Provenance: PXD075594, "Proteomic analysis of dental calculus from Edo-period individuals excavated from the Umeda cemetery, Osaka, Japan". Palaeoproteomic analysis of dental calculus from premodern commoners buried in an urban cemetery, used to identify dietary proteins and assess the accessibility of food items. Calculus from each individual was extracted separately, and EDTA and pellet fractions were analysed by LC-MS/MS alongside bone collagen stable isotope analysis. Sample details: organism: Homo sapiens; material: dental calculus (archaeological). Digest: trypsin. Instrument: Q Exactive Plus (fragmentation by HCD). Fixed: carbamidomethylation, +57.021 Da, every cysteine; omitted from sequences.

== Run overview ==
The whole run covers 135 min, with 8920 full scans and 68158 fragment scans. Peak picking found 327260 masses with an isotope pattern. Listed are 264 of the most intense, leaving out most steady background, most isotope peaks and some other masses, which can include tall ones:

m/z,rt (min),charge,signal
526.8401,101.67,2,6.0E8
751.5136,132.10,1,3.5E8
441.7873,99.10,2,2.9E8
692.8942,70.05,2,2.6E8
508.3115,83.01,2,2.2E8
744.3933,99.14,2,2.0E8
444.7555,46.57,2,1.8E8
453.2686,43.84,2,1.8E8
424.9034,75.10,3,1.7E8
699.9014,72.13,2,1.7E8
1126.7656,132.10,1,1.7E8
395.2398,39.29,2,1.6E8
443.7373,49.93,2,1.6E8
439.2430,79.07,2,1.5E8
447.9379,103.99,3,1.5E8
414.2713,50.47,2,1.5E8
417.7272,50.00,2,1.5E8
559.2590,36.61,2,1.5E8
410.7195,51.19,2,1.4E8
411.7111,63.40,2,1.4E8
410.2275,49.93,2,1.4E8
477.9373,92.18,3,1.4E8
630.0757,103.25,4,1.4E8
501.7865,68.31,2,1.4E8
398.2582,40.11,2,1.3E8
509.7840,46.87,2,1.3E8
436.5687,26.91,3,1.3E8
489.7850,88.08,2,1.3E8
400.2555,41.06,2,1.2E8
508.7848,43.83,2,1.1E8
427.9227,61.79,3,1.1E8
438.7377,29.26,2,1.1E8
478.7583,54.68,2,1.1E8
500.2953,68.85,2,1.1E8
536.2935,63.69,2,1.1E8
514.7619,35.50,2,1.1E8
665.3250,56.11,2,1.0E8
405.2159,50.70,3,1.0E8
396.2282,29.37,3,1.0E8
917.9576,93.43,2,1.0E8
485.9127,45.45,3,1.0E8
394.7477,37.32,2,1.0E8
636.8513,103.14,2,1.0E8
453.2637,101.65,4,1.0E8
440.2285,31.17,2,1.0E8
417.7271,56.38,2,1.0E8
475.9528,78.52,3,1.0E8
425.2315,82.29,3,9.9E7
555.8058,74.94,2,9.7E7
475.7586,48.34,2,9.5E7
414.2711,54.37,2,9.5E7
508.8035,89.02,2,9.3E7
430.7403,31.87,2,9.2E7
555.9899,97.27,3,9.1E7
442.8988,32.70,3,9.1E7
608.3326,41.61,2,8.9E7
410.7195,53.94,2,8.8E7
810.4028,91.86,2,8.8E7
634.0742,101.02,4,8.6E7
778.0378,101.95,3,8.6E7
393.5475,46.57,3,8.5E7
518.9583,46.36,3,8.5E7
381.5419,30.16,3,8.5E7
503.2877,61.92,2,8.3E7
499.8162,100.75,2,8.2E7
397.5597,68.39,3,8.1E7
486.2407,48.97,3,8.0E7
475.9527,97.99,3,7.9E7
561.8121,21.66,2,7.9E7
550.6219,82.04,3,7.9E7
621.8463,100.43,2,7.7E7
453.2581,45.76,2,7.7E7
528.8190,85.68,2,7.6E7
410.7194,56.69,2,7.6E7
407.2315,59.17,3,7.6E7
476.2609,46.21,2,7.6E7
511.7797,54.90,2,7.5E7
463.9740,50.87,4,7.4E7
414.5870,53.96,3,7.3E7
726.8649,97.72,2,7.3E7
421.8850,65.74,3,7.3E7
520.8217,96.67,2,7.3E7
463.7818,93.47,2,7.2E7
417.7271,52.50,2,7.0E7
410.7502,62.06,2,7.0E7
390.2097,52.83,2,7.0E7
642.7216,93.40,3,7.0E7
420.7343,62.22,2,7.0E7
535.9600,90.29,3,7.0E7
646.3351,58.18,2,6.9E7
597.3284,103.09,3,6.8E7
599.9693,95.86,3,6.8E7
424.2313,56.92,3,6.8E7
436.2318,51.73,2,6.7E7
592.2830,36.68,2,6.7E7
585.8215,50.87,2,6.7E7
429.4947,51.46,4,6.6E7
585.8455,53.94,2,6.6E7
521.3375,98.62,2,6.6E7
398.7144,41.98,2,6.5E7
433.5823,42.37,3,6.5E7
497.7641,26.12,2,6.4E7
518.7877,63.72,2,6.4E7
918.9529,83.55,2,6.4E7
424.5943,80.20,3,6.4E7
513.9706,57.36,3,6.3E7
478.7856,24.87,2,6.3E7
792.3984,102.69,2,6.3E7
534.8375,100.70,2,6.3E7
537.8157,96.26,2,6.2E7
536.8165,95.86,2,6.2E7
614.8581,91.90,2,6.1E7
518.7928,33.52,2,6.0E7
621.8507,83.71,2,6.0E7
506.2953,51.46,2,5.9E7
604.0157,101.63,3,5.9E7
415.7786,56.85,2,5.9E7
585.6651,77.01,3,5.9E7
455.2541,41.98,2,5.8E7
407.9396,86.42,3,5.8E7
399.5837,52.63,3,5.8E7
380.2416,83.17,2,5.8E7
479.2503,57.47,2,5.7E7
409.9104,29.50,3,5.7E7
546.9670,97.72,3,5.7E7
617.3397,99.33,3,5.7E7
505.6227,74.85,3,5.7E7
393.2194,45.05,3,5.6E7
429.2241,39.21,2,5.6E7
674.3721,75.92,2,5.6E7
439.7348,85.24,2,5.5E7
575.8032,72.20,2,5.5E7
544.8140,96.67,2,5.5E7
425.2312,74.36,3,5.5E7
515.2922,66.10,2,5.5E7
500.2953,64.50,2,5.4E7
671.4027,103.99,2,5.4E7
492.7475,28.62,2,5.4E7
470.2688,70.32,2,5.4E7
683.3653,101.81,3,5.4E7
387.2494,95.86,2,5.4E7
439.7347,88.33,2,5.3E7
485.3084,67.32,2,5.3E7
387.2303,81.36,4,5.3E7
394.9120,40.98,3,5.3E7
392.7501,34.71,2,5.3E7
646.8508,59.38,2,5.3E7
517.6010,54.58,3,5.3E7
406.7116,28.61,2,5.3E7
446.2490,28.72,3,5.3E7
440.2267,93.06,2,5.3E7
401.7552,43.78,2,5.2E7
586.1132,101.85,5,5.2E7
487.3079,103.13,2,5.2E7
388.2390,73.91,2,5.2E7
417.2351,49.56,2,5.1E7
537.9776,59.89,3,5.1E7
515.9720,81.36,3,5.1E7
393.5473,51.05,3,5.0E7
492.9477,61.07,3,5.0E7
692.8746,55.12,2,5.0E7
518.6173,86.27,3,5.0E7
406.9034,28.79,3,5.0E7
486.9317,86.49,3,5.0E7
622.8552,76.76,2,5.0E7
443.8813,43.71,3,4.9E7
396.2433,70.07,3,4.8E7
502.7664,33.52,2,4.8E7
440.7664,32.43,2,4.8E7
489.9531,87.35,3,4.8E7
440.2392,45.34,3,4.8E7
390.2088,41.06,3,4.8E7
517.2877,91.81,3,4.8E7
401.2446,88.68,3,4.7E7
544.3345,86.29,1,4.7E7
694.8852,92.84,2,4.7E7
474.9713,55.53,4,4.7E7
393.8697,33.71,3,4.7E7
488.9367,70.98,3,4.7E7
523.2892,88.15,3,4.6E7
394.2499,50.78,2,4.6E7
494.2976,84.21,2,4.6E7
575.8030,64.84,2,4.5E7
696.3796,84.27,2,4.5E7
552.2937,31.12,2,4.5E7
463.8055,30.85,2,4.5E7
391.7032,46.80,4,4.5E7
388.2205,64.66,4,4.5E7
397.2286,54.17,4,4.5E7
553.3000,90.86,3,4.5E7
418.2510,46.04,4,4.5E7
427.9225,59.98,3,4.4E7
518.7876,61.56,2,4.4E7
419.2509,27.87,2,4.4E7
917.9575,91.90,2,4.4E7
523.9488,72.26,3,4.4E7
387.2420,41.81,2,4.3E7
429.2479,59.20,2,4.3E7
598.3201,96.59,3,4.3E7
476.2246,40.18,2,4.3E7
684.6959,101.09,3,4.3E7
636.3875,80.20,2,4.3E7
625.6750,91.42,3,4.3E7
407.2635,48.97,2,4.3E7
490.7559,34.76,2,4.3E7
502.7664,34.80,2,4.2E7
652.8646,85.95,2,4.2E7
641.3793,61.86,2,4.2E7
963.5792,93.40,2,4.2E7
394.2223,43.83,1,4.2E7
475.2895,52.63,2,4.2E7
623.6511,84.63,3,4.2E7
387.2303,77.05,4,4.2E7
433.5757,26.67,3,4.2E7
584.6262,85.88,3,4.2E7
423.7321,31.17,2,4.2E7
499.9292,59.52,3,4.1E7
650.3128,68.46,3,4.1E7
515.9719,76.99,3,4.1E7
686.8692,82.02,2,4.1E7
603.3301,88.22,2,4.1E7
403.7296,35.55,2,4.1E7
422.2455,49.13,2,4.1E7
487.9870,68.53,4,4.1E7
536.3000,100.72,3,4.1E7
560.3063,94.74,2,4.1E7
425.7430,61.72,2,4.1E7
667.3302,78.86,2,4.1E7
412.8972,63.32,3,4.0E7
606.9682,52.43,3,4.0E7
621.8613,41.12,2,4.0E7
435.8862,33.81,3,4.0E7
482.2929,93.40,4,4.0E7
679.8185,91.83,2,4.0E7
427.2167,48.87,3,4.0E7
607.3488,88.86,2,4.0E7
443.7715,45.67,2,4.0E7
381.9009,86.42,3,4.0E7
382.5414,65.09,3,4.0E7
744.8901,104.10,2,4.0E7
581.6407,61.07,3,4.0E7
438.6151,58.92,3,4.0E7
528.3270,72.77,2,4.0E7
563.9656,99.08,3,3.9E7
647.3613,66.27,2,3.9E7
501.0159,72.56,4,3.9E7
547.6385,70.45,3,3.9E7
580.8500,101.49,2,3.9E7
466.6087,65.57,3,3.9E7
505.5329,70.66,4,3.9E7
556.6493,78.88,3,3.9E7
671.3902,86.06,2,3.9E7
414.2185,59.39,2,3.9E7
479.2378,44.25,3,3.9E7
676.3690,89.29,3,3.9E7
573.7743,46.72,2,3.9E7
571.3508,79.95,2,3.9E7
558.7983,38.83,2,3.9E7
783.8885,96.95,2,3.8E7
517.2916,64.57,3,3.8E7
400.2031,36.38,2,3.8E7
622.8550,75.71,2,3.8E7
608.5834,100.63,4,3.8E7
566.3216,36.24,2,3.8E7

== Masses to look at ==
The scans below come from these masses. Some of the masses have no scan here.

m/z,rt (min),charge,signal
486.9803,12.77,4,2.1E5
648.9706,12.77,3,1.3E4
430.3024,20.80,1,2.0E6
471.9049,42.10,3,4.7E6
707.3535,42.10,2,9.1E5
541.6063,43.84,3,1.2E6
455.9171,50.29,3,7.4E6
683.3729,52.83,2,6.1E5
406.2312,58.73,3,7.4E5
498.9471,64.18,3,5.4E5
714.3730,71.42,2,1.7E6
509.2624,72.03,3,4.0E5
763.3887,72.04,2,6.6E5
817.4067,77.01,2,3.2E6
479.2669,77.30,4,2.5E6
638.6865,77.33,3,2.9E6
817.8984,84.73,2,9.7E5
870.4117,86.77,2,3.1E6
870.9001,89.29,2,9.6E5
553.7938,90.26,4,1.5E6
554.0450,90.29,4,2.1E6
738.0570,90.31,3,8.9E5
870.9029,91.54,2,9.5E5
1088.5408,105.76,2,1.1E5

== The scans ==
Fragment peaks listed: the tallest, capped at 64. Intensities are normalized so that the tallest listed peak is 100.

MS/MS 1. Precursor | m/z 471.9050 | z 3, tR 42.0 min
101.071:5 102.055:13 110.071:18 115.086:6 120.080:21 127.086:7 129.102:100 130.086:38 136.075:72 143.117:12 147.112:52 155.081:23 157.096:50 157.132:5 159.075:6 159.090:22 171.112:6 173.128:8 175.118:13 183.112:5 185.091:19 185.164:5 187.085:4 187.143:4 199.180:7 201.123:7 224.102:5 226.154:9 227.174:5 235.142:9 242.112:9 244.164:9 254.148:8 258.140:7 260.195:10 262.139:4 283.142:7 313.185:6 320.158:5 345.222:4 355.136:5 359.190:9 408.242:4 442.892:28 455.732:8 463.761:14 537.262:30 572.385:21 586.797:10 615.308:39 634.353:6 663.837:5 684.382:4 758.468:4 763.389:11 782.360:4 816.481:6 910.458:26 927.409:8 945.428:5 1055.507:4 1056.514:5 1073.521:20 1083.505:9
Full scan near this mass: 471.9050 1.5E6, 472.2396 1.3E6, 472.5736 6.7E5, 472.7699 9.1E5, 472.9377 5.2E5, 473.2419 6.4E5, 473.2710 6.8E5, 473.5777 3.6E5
Peak identities:
ion	m/z
y1+ +K	147.112
y5+	634.353
y6+ +E	763.389
y7+ +F	910.458
y7++	455.732
y8+ +Y	1073.521
y8++	537.262
y9++ +V	586.797
y10++ +G	615.308
y11++ +P	663.837
y11+++	442.892
b2+ +SP	185.091
b3+ +G	242.112
y1-H2O+	129.102
y1-NH3+	130.086
y2-H2O+	258.140
y3-H2O+	359.190
y8-H2O+	1055.507
b3-H2O+	224.102
a2+	157.096
int PG-CO	127.086
int PG	155.081
int PGV	254.148
int GVY	320.158
Imm-E	102.055
Imm-F	120.080
Imm-Y	136.075
y8-H2O+ iso1	1056.514
Sequences that fit:
1. SPGVYFERTTEK (0.99)

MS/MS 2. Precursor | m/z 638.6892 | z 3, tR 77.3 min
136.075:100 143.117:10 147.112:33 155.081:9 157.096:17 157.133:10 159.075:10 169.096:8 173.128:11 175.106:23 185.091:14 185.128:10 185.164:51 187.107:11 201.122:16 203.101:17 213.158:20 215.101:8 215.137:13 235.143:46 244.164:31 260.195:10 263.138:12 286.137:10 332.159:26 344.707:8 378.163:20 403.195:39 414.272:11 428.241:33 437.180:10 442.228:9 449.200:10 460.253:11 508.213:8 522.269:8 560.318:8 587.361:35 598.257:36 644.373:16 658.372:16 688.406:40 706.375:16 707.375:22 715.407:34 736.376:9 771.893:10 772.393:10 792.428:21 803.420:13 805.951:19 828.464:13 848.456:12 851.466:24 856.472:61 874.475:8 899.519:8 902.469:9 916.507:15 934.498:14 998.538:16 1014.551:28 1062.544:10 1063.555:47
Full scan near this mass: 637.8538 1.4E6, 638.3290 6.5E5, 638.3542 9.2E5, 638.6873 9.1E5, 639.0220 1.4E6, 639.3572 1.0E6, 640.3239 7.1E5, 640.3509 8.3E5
Peak identities:
ion	m/z
y1+ +K	147.112
y5+	587.361
y6+ +T	688.406
y6++	344.707
y7+ +Y	851.466
y8+ +F	998.538
y13++	805.951
y14++ +T	856.472
b2+ +TT	203.101
b7+	803.420
b8+ +L	916.507
b2-H2O+	185.091
b3-H2O+	286.137
a2+	175.106
Imm-Y	136.075
Sequences that fit:
1. TTTTERILFYTGINRK (0.99)

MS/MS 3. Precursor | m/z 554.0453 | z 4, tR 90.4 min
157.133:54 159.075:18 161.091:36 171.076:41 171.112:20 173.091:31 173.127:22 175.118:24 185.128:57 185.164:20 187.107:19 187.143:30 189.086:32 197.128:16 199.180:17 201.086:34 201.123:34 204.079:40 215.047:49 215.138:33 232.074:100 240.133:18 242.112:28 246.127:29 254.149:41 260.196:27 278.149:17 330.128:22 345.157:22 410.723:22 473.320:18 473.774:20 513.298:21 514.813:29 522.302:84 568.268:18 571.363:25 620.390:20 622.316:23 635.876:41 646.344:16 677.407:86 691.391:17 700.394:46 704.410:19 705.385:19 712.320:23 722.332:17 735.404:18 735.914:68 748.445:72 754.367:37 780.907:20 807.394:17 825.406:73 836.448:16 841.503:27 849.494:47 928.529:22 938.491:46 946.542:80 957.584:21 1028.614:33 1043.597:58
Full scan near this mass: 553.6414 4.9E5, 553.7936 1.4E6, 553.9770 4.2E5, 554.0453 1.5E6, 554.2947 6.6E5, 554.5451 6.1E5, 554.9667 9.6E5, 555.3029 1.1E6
Peak identities:
ion	m/z
y4+	473.320
y5+ +F	620.390
y6+ +G	677.407
y7+ +A	748.445
y8+ +T	849.494
y9+ +P	946.542
y9++	473.774
y10+ +P	1043.597
y10++	522.302
b2+ +AC	232.074
b3+ +L	345.157
y2-NH3+	187.107
y9-H2O+	928.529
y10-H2O++	513.298
a2+	204.079
Sequences that fit:
1. ACLASVTTHDLPPTAGFLRGK as its M+1 isotope (0.90)

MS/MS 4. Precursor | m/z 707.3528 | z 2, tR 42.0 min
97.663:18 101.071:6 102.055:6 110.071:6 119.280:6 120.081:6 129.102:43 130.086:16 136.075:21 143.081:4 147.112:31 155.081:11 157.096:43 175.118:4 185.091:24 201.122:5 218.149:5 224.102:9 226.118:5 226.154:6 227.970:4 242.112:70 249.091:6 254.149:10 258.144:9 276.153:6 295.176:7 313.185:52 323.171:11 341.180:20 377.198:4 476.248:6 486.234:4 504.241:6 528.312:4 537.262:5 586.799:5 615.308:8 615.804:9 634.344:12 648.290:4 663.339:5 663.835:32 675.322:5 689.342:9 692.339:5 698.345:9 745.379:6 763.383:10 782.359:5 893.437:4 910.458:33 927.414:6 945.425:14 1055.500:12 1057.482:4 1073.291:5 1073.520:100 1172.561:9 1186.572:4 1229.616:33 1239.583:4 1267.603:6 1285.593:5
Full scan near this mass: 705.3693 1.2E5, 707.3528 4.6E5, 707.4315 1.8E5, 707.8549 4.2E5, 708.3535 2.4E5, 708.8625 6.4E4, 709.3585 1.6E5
Same neutral mass as scan 1, in a different charge state and at about the same time. The peaks in common include scan 1's y5+, y6+, y7+, y8+, y8++, y9++, y10++ and y11++.
Peak identities:
ion	m/z
y1+ +K	147.112
y2+ +E	276.153
y3+ +T	377.198
y5+ +RT	634.344
y6+ +E	763.383
y7+ +F	910.458
y8+ +Y	1073.520
y8++	537.262
y9++ +V	586.799
y10+ +G	1229.616
y10++	615.308
y11++ +P	663.835
b2+ +SP	185.091
b3+ +G	242.112
b4+ +V	341.180
b5+ +Y	504.241
b11+	1267.603
y1-H2O+	129.102
y1-NH3+	130.086
y2-H2O+	258.144
y6-H2O+	745.379
y7-NH3+	893.437
y8-H2O+	1055.500
b3-H2O+	224.102
b4-H2O+	323.171
b5-H2O+	486.234
a2+	157.096
a4+	313.185
a5+	476.248
precursor-H2O++	698.345
int PG	155.081
int PGV	254.149
Imm-E	102.055
Imm-F	120.081
Imm-Y	136.075
y10++ iso1	615.804
Sequences that fit:
1. SPGVYFERTTEK (0.99)

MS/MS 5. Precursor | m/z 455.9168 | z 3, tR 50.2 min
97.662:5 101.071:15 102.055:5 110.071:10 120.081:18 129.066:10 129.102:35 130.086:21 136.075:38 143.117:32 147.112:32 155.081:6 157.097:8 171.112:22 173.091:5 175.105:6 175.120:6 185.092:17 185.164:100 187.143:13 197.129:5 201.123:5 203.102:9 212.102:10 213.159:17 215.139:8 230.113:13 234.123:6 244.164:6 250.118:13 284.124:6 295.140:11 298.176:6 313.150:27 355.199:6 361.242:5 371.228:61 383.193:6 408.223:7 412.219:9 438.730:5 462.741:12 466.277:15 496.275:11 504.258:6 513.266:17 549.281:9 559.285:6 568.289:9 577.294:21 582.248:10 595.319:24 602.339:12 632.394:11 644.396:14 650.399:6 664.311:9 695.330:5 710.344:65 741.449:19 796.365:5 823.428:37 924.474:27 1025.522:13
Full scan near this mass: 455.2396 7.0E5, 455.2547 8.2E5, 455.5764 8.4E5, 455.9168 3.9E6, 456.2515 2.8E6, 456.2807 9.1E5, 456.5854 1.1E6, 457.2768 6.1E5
Peak identities:
ion	m/z
y1+ +K	147.112
y3+ +YR	466.277
y4+ +E	595.319
y5+ +D	710.344
y6+ +L	823.428
y6++	412.219
y7+ +T	924.474
y7++	462.741
y8+ +T	1025.522
y8++	513.266
y10++ +GA	577.294
b2+ +LV	213.159
y1-H2O+	129.102
y1-NH3+	130.086
y8-H2O++	504.258
y10-H2O++	568.289
a2+	185.164
int GA-CO	101.071
int GA	129.066
int AT-H2O	155.081
int VG	157.097
int AT	173.091
int TT-CO	175.105
int TT-H2O	185.092
int TL-CO	187.143
int TL-H2O	197.129
int TT	203.102
int GAT-H2O	212.102
int TL	215.139
int GAT	230.113
Imm-E	102.055
Imm-Y	136.075
Sequences that fit:
1. LVGATTLDEYRK (0.75)
2. VIGATTIDEYRK (0.15)

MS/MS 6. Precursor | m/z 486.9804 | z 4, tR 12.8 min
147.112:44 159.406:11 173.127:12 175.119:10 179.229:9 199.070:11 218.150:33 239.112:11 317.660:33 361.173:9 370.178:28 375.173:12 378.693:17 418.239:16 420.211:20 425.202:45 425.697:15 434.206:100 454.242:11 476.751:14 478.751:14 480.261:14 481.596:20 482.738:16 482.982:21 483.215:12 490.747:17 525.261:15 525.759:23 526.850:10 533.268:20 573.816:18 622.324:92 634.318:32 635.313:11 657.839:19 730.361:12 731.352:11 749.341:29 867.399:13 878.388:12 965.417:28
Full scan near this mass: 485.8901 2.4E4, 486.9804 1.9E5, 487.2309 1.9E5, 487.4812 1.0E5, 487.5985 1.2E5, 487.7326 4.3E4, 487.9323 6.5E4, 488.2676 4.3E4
Peak identities:
ion	m/z
y1+ +K	147.112
y3+ +RD	418.239
y4+ +D	533.268
y5+ +T	634.318
y5++	317.660
y6+ +D	749.341
y6++	375.173
y7+ +E	878.388
y8+ +S	965.417
y8++	483.215
b2+ +HT	239.112
b7++	370.178
b8+ +Q	867.399
b8++	434.206
b9++ +I	490.747
b7-H2O++	361.173
b8-H2O++	425.202
b8-NH3++	425.697
b10-H2O++	525.261
b10-NH3++	525.759
Sequences that fit:
1. HTGRSAEQISEDTDRDK (0.99)

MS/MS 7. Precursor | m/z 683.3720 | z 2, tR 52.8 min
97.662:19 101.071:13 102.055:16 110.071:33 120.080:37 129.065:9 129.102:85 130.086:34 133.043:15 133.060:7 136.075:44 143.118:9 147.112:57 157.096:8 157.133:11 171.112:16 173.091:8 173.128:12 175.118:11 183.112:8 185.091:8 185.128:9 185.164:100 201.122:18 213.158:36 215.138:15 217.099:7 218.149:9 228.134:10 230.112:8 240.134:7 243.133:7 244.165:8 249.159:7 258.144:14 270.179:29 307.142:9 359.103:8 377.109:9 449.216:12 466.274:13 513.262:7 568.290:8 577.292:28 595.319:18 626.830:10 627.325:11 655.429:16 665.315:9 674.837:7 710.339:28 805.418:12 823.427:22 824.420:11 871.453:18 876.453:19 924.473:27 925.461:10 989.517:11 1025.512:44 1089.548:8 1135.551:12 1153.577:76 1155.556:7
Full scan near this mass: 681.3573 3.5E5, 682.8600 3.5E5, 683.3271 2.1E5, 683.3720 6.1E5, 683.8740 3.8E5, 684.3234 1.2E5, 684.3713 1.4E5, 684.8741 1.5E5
Peak identities:
ion	m/z
y1+ +K	147.112
y3+ +YR	466.274
y4+ +E	595.319
y5+ +D	710.339
y6+ +L	823.427
y7+ +T	924.473
y8+ +T	1025.512
y8++	513.262
y10+ +GA	1153.577
y10++	577.292
y11++ +V	626.830
b2+ +LV	213.158
b3+ +G	270.179
y1-H2O+	129.102
y1-NH3+	130.086
y6-H2O+	805.418
y10-H2O+	1135.551
y10-H2O++	568.290
a2+	185.164
int GA-CO	101.071
int GA	129.065
int VG	157.096
int AT	173.091
int TL	215.138
int VGA	228.134
int GAT	230.112
Imm-E	102.055
Imm-Y	136.075
Sequences that fit:
1. LVGATTLDEYRK (0.85)

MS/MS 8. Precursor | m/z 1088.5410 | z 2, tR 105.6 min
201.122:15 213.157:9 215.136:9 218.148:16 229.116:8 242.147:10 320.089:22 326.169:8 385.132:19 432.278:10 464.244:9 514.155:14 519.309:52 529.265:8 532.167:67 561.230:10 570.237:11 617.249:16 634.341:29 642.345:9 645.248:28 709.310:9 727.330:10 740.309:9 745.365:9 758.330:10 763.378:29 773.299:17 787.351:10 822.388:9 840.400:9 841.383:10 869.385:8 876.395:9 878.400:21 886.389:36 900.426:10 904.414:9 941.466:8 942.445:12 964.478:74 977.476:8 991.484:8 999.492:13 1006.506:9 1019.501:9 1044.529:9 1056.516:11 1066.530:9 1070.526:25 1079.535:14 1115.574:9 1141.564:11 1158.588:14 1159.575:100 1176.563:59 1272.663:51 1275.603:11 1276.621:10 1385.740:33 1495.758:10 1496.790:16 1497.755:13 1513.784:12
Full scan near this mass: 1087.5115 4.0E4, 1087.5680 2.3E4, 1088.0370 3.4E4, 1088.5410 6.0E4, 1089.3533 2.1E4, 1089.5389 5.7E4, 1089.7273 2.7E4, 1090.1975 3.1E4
Peak identities:
ion	m/z
y2+ +AK	218.148
y4+ +TI	432.278
y5+ +S	519.309
y6+ +N[+0.9840]	634.341
y7+ +E	763.378
y8+ +N[+0.9840]	878.400
y9+ +L	991.484
y11+ +AP	1159.575
y12+ +L	1272.663
y13+ +L	1385.740
y14+ +Q	1513.784
y2-NH3+	201.122
y7-H2O+	745.365
y11-H2O+	1141.564
y18-H2O++	964.478
b4-H2O+	385.132
b5-H2O+	532.167
b6-H2O+	645.248
b7-H2O+	773.299
b8-CH4SO+	840.400
b8-H2O+	886.389
precursor-H2O++	1079.535
int TI	215.136
int LN[+0.9840]	229.116
int IQ	242.147
int DGM[+15.9949]	320.089
int PLN[+0.9840]	326.169
int PLN[+0.9840]EN[+0.9840]	570.237
Sequences that fit:
1. ETDGM[+15.9949]IQLLAPLN[+0.9840]EN[+0.9840]STIAK (0.99)

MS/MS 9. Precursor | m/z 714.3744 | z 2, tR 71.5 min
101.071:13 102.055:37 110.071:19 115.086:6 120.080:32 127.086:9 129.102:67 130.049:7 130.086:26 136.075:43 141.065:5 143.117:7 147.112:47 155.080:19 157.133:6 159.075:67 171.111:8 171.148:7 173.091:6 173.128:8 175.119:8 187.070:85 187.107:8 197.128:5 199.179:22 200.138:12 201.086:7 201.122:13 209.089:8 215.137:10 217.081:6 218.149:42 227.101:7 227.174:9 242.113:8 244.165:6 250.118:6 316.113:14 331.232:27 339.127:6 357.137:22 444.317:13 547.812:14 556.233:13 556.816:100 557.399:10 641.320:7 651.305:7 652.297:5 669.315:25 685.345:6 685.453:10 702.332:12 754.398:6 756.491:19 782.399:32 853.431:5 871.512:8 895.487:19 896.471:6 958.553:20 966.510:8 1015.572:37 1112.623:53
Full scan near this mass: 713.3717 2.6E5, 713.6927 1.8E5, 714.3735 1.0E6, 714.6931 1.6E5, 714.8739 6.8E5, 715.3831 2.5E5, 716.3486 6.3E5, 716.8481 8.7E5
Peak identities:
ion	m/z
y1+ +K	147.112
y2+ +A	218.149
y3+ +I	331.232
y4+ +I	444.317
y5+ +L	557.399
y6+ +Q	685.453
y7+ +A	756.491
y8+ +D	871.512
y9+ +S	958.553
y10+ +G	1015.572
y11+ +P	1112.623
y11++	556.816
b2+ +DA	187.070
b3+ +E	316.113
y1-H2O+	129.102
y1-NH3+	130.086
y2-H2O+	200.138
y2-NH3+	201.122
y11-H2O++	547.812
a2+	159.075
int PG-CO	127.086
int PG	155.080
int AE-CO	173.091
int LI-CO	199.179
int AE	201.086
int EP-H2O	209.089
int EP	227.101
int LI	227.174
int PGS	242.113
int PGSD	357.137
int PGSDAQ	556.233
Imm-Q	101.071
Imm-E	102.055
Sequences that fit:
1. DAEPGSDAQLIIAK (0.99)

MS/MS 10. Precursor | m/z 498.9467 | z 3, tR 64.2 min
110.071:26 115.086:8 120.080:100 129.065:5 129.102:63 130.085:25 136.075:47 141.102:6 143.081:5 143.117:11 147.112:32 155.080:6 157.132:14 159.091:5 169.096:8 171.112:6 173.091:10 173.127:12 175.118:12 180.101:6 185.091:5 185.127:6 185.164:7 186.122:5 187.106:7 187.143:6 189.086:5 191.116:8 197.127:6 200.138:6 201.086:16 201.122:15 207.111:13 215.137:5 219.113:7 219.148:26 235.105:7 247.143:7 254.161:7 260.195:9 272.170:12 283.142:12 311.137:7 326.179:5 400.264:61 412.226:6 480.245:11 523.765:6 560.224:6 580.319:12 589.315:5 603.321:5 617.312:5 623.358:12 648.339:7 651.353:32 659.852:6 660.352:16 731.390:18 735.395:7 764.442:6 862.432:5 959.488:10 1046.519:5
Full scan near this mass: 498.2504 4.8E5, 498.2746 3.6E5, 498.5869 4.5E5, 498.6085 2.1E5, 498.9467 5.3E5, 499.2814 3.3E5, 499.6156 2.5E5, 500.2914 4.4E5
Peak identities:
ion	m/z
y1+ +K	147.112
y2+ +L	260.195
y5+ +EEA	589.315
y6+ +A	660.352
y7+ +A	731.390
b2+ +RP	254.161
b4+ +GT	412.226
b6+ +PA	580.319
b7+ +A	651.353
b7++	326.179
b8+ +L	764.442
y1-H2O+	129.102
y1-NH3+	130.085
a7+	623.358
Sequences that fit:
1. RPGTPAALAAEEALK (0.99)

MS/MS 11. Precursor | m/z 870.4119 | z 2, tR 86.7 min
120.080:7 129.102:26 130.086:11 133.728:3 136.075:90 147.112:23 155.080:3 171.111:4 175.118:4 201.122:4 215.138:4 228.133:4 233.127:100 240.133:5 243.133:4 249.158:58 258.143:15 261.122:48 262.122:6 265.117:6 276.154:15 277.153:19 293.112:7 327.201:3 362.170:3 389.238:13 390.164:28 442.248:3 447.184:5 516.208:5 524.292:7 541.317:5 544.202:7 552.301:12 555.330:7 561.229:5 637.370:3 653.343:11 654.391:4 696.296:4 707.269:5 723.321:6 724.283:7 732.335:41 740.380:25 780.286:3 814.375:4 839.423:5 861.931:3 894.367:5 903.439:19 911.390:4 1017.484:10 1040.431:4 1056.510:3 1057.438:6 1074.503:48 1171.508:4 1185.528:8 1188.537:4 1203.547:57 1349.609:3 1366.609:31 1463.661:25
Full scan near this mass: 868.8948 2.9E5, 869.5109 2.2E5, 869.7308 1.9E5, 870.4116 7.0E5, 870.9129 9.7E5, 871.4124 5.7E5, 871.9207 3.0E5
Peak identities:
ion	m/z
y1+ +K	147.112
y2+ +E	276.154
y3+ +L	389.238
y4+ +Y	552.301
y5+ +T	653.343
y6+ +S	740.380
y7+ +Y	903.439
y8+ +N	1017.484
y9+ +G	1074.503
y10+ +E	1203.547
y11+ +Y	1366.609
y12+ +P	1463.661
y12++	732.335
b2+ +LY	277.153
y1-H2O+	129.102
y1-NH3+	130.086
y2-H2O+	258.143
y10-H2O+	1185.528
a2+	249.158
int LE-CO	215.138
int YP-CO	233.127
int LE	243.133
int YP	261.122
int TY	265.117
int YE	293.112
int PYE	390.164
int PYEG	447.184
int PYEGN	561.229
Imm-Y	136.075
Sequences that fit:
1. LYPYEGNYSTYLEK (0.99)

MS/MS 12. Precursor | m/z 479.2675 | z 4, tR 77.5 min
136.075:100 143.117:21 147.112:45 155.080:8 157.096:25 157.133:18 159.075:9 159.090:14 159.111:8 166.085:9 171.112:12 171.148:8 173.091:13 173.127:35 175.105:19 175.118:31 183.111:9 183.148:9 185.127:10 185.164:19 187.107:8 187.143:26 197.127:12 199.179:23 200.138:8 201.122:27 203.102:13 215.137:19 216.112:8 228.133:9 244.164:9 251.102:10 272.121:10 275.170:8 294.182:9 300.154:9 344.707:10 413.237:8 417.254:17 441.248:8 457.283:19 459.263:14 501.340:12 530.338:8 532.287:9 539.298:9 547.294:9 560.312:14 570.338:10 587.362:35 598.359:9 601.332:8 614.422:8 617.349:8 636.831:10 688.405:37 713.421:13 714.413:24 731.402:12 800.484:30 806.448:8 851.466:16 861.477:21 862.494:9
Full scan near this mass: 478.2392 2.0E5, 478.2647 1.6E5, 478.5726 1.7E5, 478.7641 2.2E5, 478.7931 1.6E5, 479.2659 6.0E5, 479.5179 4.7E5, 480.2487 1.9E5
Same neutral mass as scan 2, in a different charge state and at about the same time. The peaks in common include scan 2's b2+, y1+, y5+, y6+, y6++ and y7+.
Peak identities:
ion	m/z
y1+ +K	147.112
y3+ +NR	417.254
y4+ +I	530.338
y5+ +G	587.362
y5++	294.182
y6+ +T	688.405
y6++	344.707
y7+ +Y	851.466
b2+ +TT	203.102
b9++	532.287
y5-NH3+	570.338
a2+	175.105
Imm-Y	136.075
Sequences that fit:
1. TTTTERILFYTGINRK (0.90)

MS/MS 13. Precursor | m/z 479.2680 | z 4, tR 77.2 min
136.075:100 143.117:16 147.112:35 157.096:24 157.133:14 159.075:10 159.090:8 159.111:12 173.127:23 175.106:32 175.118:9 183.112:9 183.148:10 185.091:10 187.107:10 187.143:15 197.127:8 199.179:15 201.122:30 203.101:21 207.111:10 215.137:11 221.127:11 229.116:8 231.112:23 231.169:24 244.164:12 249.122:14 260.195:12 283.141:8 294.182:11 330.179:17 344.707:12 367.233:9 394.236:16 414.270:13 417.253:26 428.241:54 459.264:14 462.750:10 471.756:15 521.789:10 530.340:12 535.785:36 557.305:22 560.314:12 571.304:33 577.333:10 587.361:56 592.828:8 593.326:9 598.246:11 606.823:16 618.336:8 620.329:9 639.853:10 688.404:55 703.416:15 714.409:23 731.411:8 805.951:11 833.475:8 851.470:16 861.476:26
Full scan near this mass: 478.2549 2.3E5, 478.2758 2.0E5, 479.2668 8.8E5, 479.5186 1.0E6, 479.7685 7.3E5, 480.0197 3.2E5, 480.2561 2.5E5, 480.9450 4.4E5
The same precursor as scan 12 and at about the same time. Recurring here: that scan's y1+, y3+, y4+, y5+, y5++, y6+, y6++ and y7+.
Peak identities:
ion	m/z
y1+ +K	147.112
y3+ +NR	417.253
y4+ +I	530.340
y5+ +G	587.361
y5++	294.182
y6+ +T	688.404
y6++	344.707
y7+ +Y	851.470
y13++	805.951
b2+ +TT	203.101
b2-H2O+	185.091
a2+	175.106
Imm-Y	136.075
Sequences that fit:
1. TTTTERILFYTGINRK (0.99)

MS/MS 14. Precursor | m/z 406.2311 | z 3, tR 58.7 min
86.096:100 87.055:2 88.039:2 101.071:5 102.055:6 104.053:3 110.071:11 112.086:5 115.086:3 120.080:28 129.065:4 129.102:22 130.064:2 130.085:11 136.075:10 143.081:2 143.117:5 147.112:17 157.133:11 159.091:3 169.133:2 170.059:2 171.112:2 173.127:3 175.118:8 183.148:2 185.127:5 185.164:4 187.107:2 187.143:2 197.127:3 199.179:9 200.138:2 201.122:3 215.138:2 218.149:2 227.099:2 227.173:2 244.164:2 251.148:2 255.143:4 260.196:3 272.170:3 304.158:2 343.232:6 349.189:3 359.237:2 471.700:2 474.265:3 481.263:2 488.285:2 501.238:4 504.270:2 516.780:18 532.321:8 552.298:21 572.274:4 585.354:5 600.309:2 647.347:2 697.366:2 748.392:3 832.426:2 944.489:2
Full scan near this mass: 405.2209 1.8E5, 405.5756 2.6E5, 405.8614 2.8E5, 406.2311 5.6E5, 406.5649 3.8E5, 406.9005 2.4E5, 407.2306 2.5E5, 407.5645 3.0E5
Peak identities:
ion	m/z
y1+ +R	175.118
y2+ +P	272.170
y4+ +FL	532.321
y5+ +D	647.347
y6+ +T	748.392
y8++ +GR	481.263
y9++ +A	516.780
y10++ +A	552.298
b2+ +LA	185.127
b8+	832.426
y2-NH3+	255.143
y8-NH3+	944.489
a2+	157.133
int AG-CO	101.071
int AA-CO	115.086
int AG	129.065
int AA	143.081
Imm-L/I	86.096
Imm-D	88.039
Imm-R-NH3	112.086
Imm-F	120.080
Sequences that fit:
1. LAAGRTDFLPR (0.99)

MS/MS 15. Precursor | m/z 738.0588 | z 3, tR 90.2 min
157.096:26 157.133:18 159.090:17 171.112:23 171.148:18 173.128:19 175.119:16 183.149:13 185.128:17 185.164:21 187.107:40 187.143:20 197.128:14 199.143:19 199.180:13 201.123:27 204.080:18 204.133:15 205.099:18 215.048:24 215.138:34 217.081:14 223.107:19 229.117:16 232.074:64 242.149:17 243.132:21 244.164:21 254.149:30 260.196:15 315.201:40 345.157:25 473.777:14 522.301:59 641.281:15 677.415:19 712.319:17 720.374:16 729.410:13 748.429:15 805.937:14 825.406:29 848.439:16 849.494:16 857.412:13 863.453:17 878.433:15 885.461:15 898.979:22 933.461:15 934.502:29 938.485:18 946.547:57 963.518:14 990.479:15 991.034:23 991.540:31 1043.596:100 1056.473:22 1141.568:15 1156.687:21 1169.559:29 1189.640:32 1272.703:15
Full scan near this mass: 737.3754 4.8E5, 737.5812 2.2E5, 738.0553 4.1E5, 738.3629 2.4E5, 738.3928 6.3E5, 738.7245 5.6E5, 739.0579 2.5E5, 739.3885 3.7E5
Peak identities:
ion	m/z
y2+ +GK	204.133
y6+	677.415
y8+ +TA	849.494
y9+ +P	946.547
y9++	473.777
y10+ +P	1043.596
y10++	522.301
y11+ +L	1156.687
y15++	805.937
y17++ +SV	898.979
y18++ +A	934.502
y19++ +L	991.034
b2+ +AC	232.074
b3+ +L	345.157
b10+	1056.473
b11+ +L	1169.559
y2-NH3+	187.107
a2+	204.080
a11+	1141.568
y19++ iso1	991.540
Sequences that fit:
1. ACLASVTTHDLPPTAGFLRGK (0.99)

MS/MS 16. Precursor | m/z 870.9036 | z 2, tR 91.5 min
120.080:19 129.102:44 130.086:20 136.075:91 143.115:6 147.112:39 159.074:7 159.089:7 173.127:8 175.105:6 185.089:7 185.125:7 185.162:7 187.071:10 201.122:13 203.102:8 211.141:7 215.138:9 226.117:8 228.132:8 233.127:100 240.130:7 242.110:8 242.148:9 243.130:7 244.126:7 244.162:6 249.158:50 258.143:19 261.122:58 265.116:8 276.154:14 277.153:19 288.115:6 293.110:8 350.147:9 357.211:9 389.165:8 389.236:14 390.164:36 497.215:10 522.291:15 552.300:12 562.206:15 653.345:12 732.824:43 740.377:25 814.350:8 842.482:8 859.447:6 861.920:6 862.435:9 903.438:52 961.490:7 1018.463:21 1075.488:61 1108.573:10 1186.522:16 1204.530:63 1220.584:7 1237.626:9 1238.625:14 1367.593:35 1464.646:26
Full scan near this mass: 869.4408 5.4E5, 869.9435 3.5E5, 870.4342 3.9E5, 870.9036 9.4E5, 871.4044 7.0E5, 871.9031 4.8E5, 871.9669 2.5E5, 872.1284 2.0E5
Against scan 11, the neutral mass is about 0.98 Da heavier. Shared peaks include that scan's b2+, y1+, y2+, y3+, y4+, y5+, y6+ and y7+. Moved by the same mass: scan 11's y8+ to 1018.463, y9+ to 1075.488, y10+ to 1204.530, y11+ to 1367.593, y12+ to 1464.646.
Peak identities:
ion	m/z
y1+ +K	147.112
y2+ +E	276.154
y3+ +L	389.236
y4+ +Y	552.300
y5+ +T	653.345
y6+ +S	740.377
y7+ +Y	903.438
y8+ +N[+0.9840]	1018.463
y9+ +G	1075.488
y10+ +E	1204.530
y11+ +Y	1367.593
y12+ +P	1464.646
y12++	732.824
y13++ +Y	814.350
b2+ +LY	277.153
y1-H2O+	129.102
y1-NH3+	130.086
y2-H2O+	258.143
y10-H2O+	1186.522
a2+	249.158
int EG-CO	159.074
int EG	187.071
int LE-CO	215.138
int YP-CO	233.127
int LE	243.130
int YP	261.122
int TY	265.116
int YE	293.110
int PYE	390.164
Imm-Y	136.075
Sequences that fit:
1. LYPYEGN[+0.9840]YSTYLEK (0.99)

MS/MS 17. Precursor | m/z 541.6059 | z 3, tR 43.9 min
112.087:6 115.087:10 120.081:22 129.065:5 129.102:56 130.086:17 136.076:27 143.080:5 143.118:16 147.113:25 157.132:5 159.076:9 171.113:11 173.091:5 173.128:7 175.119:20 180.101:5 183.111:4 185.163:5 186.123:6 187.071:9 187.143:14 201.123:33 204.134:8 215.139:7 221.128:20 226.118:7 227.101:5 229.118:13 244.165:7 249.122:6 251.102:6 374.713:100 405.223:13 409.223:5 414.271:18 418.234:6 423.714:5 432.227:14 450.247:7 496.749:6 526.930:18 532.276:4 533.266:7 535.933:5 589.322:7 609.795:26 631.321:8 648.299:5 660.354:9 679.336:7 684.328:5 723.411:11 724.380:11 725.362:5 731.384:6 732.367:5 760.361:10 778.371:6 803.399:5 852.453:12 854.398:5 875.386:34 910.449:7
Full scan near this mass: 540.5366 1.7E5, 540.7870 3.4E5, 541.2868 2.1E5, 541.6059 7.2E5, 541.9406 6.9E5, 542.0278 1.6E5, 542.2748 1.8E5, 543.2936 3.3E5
Peak identities:
ion	m/z
y1+ +R	175.119
y3+ +FQ	450.247
y6++ +AAR	374.713
y7++ +N[+0.9840]	432.227
y8++ +E	496.749
y10++ +PE	609.795
b2+ +TF	249.122
b3+ +R	405.223
b5+ +PE	631.321
b6+ +E	760.361
b7+ +N[+0.9840]	875.386
y4-NH3+	589.322
y5-NH3+	660.354
y7-NH3++	423.714
y11-NH3++	679.336
a2+	221.128
a6+	732.367
precursor-NH3+++	535.933
int AA-CO	115.087
int AA	143.080
int N[+0.9840]A-CO	159.076
int N[+0.9840]A	187.071
int PE	227.101
Imm-R-NH3	112.087
Imm-F	120.081
Sequences that fit:
1. TFRPEEN[+0.9840]AARFQR (0.99)

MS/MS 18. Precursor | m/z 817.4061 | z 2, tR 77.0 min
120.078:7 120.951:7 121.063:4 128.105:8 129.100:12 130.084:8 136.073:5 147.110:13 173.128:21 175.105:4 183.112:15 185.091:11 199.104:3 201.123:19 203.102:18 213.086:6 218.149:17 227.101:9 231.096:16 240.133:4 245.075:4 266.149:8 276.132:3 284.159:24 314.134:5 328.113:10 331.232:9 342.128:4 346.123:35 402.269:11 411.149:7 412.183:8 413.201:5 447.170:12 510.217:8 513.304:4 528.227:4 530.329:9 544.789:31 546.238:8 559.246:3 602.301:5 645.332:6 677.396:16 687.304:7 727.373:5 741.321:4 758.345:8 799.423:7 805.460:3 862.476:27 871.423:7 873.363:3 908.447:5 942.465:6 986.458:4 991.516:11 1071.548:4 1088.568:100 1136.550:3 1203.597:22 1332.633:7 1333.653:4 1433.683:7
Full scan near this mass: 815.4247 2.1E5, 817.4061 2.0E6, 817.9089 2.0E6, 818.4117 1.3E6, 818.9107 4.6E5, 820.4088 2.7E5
Peak identities:
ion	m/z
y1+ +K	147.110
y2+ +A	218.149
y3+ +L	331.232
y4+ +A	402.269
y5+ +Q	530.329
y6+ +F	677.396
y7+ +Q	805.460
y8+ +G	862.476
y9+ +E	991.516
y10+ +P	1088.568
y10++	544.789
y11+ +D	1203.597
y11++	602.301
y12+ +E	1332.633
y13+ +T	1433.683
b2+ +VT	201.123
b5+ +TED	546.238
y1-NH3+	130.084
y5-NH3+	513.304
y10-NH3+	1071.548
b2-H2O+	183.112
b3-H2O+	284.159
b4-H2O+	413.201
b5-H2O+	528.227
a2+	173.128
int TT-CO	175.105
int DP-CO	185.091
int TT	203.102
int DP	213.086
int PE	227.101
int TE	231.096
int ED	245.075
int QF	276.132
int TED-H2O	328.113
int EDP	342.128
int TED	346.123
int PEGQ	412.183
int TTED	447.170
int PEGQF	559.246
int PEGQFQ	687.304
Imm-F	120.078
Sequences that fit:
1. VTTEDPEGQFQALAK (0.99)

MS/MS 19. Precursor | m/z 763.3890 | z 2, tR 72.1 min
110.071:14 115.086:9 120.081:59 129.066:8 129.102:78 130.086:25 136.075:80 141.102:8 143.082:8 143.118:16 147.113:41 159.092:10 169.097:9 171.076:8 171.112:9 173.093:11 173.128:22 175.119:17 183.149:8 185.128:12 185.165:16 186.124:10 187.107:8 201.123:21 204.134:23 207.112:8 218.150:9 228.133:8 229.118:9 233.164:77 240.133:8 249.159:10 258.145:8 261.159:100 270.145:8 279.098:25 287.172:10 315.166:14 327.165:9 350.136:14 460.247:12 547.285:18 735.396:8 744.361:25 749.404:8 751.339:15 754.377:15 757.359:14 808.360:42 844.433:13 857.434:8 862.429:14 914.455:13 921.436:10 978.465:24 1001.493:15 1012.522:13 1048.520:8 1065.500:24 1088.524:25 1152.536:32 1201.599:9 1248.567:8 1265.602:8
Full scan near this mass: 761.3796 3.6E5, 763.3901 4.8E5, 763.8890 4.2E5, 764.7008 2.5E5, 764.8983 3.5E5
Peak identities:
ion	m/z
y1+ +K	147.113
y2+ +G	204.134
y5+ +GAQ	460.247
y6+ +S	547.285
y8+ +GM[+15.9949]	751.339
y9+ +G	808.360
y10+ +L	921.436
y11+ +G	978.465
y12+ +S	1065.500
y13+ +S	1152.536
y14+ +I	1265.602
b2+ +LF	261.159
y1-H2O+	129.102
y1-NH3+	130.086
y2-H2O+	186.124
y2-NH3+	187.107
y3-NH3+	315.166
y9-CH4SO+	744.361
y12-CH4SO+	1001.493
y13-CH4SO+	1088.524
b11-H2O+	1048.520
a2+	233.164
precursor-H2O++	754.377
int GA	129.066
int GL-CO	143.118
int GL	171.112
int IS-CO	173.128
int IS	201.123
int GLG	228.133
int SGL-H2O	240.133
int SGL	258.145
Imm-F	120.081
Sequences that fit:
1. LFISSGLGGM[+15.9949]SGAQGK (0.99)

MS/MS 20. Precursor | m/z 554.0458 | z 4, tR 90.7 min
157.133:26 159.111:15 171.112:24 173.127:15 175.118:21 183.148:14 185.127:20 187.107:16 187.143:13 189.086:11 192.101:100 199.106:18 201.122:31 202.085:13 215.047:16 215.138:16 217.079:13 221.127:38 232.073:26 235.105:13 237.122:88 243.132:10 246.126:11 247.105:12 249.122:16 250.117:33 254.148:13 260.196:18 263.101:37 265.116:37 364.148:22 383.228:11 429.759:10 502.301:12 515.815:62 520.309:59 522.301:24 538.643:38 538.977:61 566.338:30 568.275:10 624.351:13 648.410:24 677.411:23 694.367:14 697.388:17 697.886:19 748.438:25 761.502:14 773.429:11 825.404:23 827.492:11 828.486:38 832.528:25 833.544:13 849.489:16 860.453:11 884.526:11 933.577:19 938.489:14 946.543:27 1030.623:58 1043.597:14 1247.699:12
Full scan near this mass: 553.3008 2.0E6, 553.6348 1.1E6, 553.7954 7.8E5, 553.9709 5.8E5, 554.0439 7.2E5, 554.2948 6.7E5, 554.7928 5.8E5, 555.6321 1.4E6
Peak identities:
ion	m/z
y6+	677.411
y7+ +A	748.438
y8+ +T	849.489
y9+ +P	946.543
y10+ +P	1043.597
y10++	522.301
b2+ +AC	232.073
y2-NH3+	187.107
Sequences that fit:
1. ACLASVTTHDLPPTAGFLRGK as its M+1 isotope (0.90)

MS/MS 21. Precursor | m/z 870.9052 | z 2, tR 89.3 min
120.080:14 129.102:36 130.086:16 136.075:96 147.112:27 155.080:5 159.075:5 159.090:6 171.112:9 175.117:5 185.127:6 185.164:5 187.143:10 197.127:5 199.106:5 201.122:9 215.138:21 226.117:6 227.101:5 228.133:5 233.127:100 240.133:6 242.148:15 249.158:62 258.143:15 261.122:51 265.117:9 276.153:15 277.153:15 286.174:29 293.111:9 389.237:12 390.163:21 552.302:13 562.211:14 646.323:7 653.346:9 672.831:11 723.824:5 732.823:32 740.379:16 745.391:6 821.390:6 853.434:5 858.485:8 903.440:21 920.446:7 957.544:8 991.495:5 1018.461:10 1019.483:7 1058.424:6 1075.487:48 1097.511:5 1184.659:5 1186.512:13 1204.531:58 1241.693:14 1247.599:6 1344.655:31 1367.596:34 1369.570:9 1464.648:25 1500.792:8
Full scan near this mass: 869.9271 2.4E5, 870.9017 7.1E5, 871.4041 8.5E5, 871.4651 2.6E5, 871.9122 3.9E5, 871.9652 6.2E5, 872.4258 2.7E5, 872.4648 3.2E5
The same precursor as scan 16, but 2 min earlier. Shared peaks include scan 16's y6+, y7+, y8+, y9+, y10+, y11+, y12+ and y12++.
Peak identities:
ion	m/z
y1+ +K	147.112
y2+ +E	276.153
y3+ +L	389.237
y4+ +Y	552.302
y5+ +T	653.346
y6+ +S	740.379
y7+ +Y	903.440
y8+ +N[+0.9840]	1018.461
y9+ +G	1075.487
y10+ +E	1204.531
y11+ +Y	1367.596
y12+ +P	1464.648
y12++	732.823
b2+ +LY	277.153
y1-H2O+	129.102
y1-NH3+	130.086
y2-H2O+	258.143
y10-H2O+	1186.512
y12-H2O++	723.824
a2+	249.158
int YP-CO	233.127
int YP	261.122
int TY	265.117
int YE	293.111
int PYE	390.163
int PYEGN[+0.9840]	562.211
Imm-Y	136.075
Sequences that fit:
1. LYPYEGN[+0.9840]YSTYLEK (0.99)

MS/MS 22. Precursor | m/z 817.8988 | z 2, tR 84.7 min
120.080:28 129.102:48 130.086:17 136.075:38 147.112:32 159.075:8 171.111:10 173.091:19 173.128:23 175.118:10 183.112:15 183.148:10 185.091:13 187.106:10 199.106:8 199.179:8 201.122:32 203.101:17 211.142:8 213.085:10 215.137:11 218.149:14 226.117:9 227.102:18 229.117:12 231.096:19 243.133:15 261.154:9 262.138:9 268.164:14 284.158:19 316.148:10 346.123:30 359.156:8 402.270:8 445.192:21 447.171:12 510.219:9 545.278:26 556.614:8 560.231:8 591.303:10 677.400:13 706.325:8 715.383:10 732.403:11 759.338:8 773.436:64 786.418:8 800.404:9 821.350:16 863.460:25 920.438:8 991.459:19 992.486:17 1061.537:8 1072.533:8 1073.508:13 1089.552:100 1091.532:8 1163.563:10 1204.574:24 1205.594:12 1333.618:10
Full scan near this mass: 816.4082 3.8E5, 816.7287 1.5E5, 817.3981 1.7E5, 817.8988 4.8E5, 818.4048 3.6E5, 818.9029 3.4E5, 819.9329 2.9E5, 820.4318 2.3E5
Compared with scan 18, the neutral mass is about 0.99 Da heavier. The peaks in common include that scan's b2+, y1+, y2+, y4+ and y6+. Shifted by that mass, divided by the ion's charge: that scan's y8+ to 863.460, y10+ to 1089.552, y10++ to 545.278, y11+ to 1204.574, y12+ to 1333.618.
Peak identities:
ion	m/z
y1+ +K	147.112
y2+ +A	218.149
y4+ +AL	402.270
y6+ +FQ	677.400
y8+ +GQ[+0.9840]	863.460
y10+ +PE	1089.552
y10++	545.278
y11+ +D	1204.574
y12+ +E	1333.618
b2+ +VT	201.122
y1-H2O+	129.102
y1-NH3+	130.086
y10-NH3+	1072.533
b2-H2O+	183.112
b3-H2O+	284.158
a2+	173.128
int TED	346.123
int TTED	447.171
int PEGQ[+0.9840]F	560.231
Imm-F	120.080
Sequences that fit:
1. VTTEDPEGQ[+0.9840]FQALAK (0.90)

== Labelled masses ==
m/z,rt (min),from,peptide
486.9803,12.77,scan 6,HTGRSAEQISEDTDRDK
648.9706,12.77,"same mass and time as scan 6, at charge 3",HTGRSAEQISEDTDRDK
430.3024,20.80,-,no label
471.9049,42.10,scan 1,SPGVYFERTTEK
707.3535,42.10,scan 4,SPGVYFERTTEK
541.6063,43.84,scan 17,TFRPEEN[+0.9840]AARFQR
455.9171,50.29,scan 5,LVGATTLDEYRK (uncertain)
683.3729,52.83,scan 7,LVGATTLDEYRK
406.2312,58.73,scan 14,LAAGRTDFLPR
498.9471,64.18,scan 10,RPGTPAALAAEEALK
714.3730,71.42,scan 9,DAEPGSDAQLIIAK
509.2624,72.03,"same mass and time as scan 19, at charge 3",LFISSGLGGM[+15.9949]SGAQGK
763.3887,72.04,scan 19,LFISSGLGGM[+15.9949]SGAQGK
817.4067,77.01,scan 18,VTTEDPEGQFQALAK
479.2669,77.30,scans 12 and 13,TTTTERILFYTGINRK
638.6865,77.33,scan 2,TTTTERILFYTGINRK
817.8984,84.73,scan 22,VTTEDPEGQ[+0.9840]FQALAK
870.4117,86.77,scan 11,LYPYEGNYSTYLEK
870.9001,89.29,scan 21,LYPYEGN[+0.9840]YSTYLEK
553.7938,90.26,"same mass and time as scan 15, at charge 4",ACLASVTTHDLPPTAGFLRGK
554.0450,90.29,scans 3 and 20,ACLASVTTHDLPPTAGFLRGK as its M+1 isotope
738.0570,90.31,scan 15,ACLASVTTHDLPPTAGFLRGK
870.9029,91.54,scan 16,LYPYEGN[+0.9840]YSTYLEK
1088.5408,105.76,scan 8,ETDGM[+15.9949]IQLLAPLN[+0.9840]EN[+0.9840]STIAK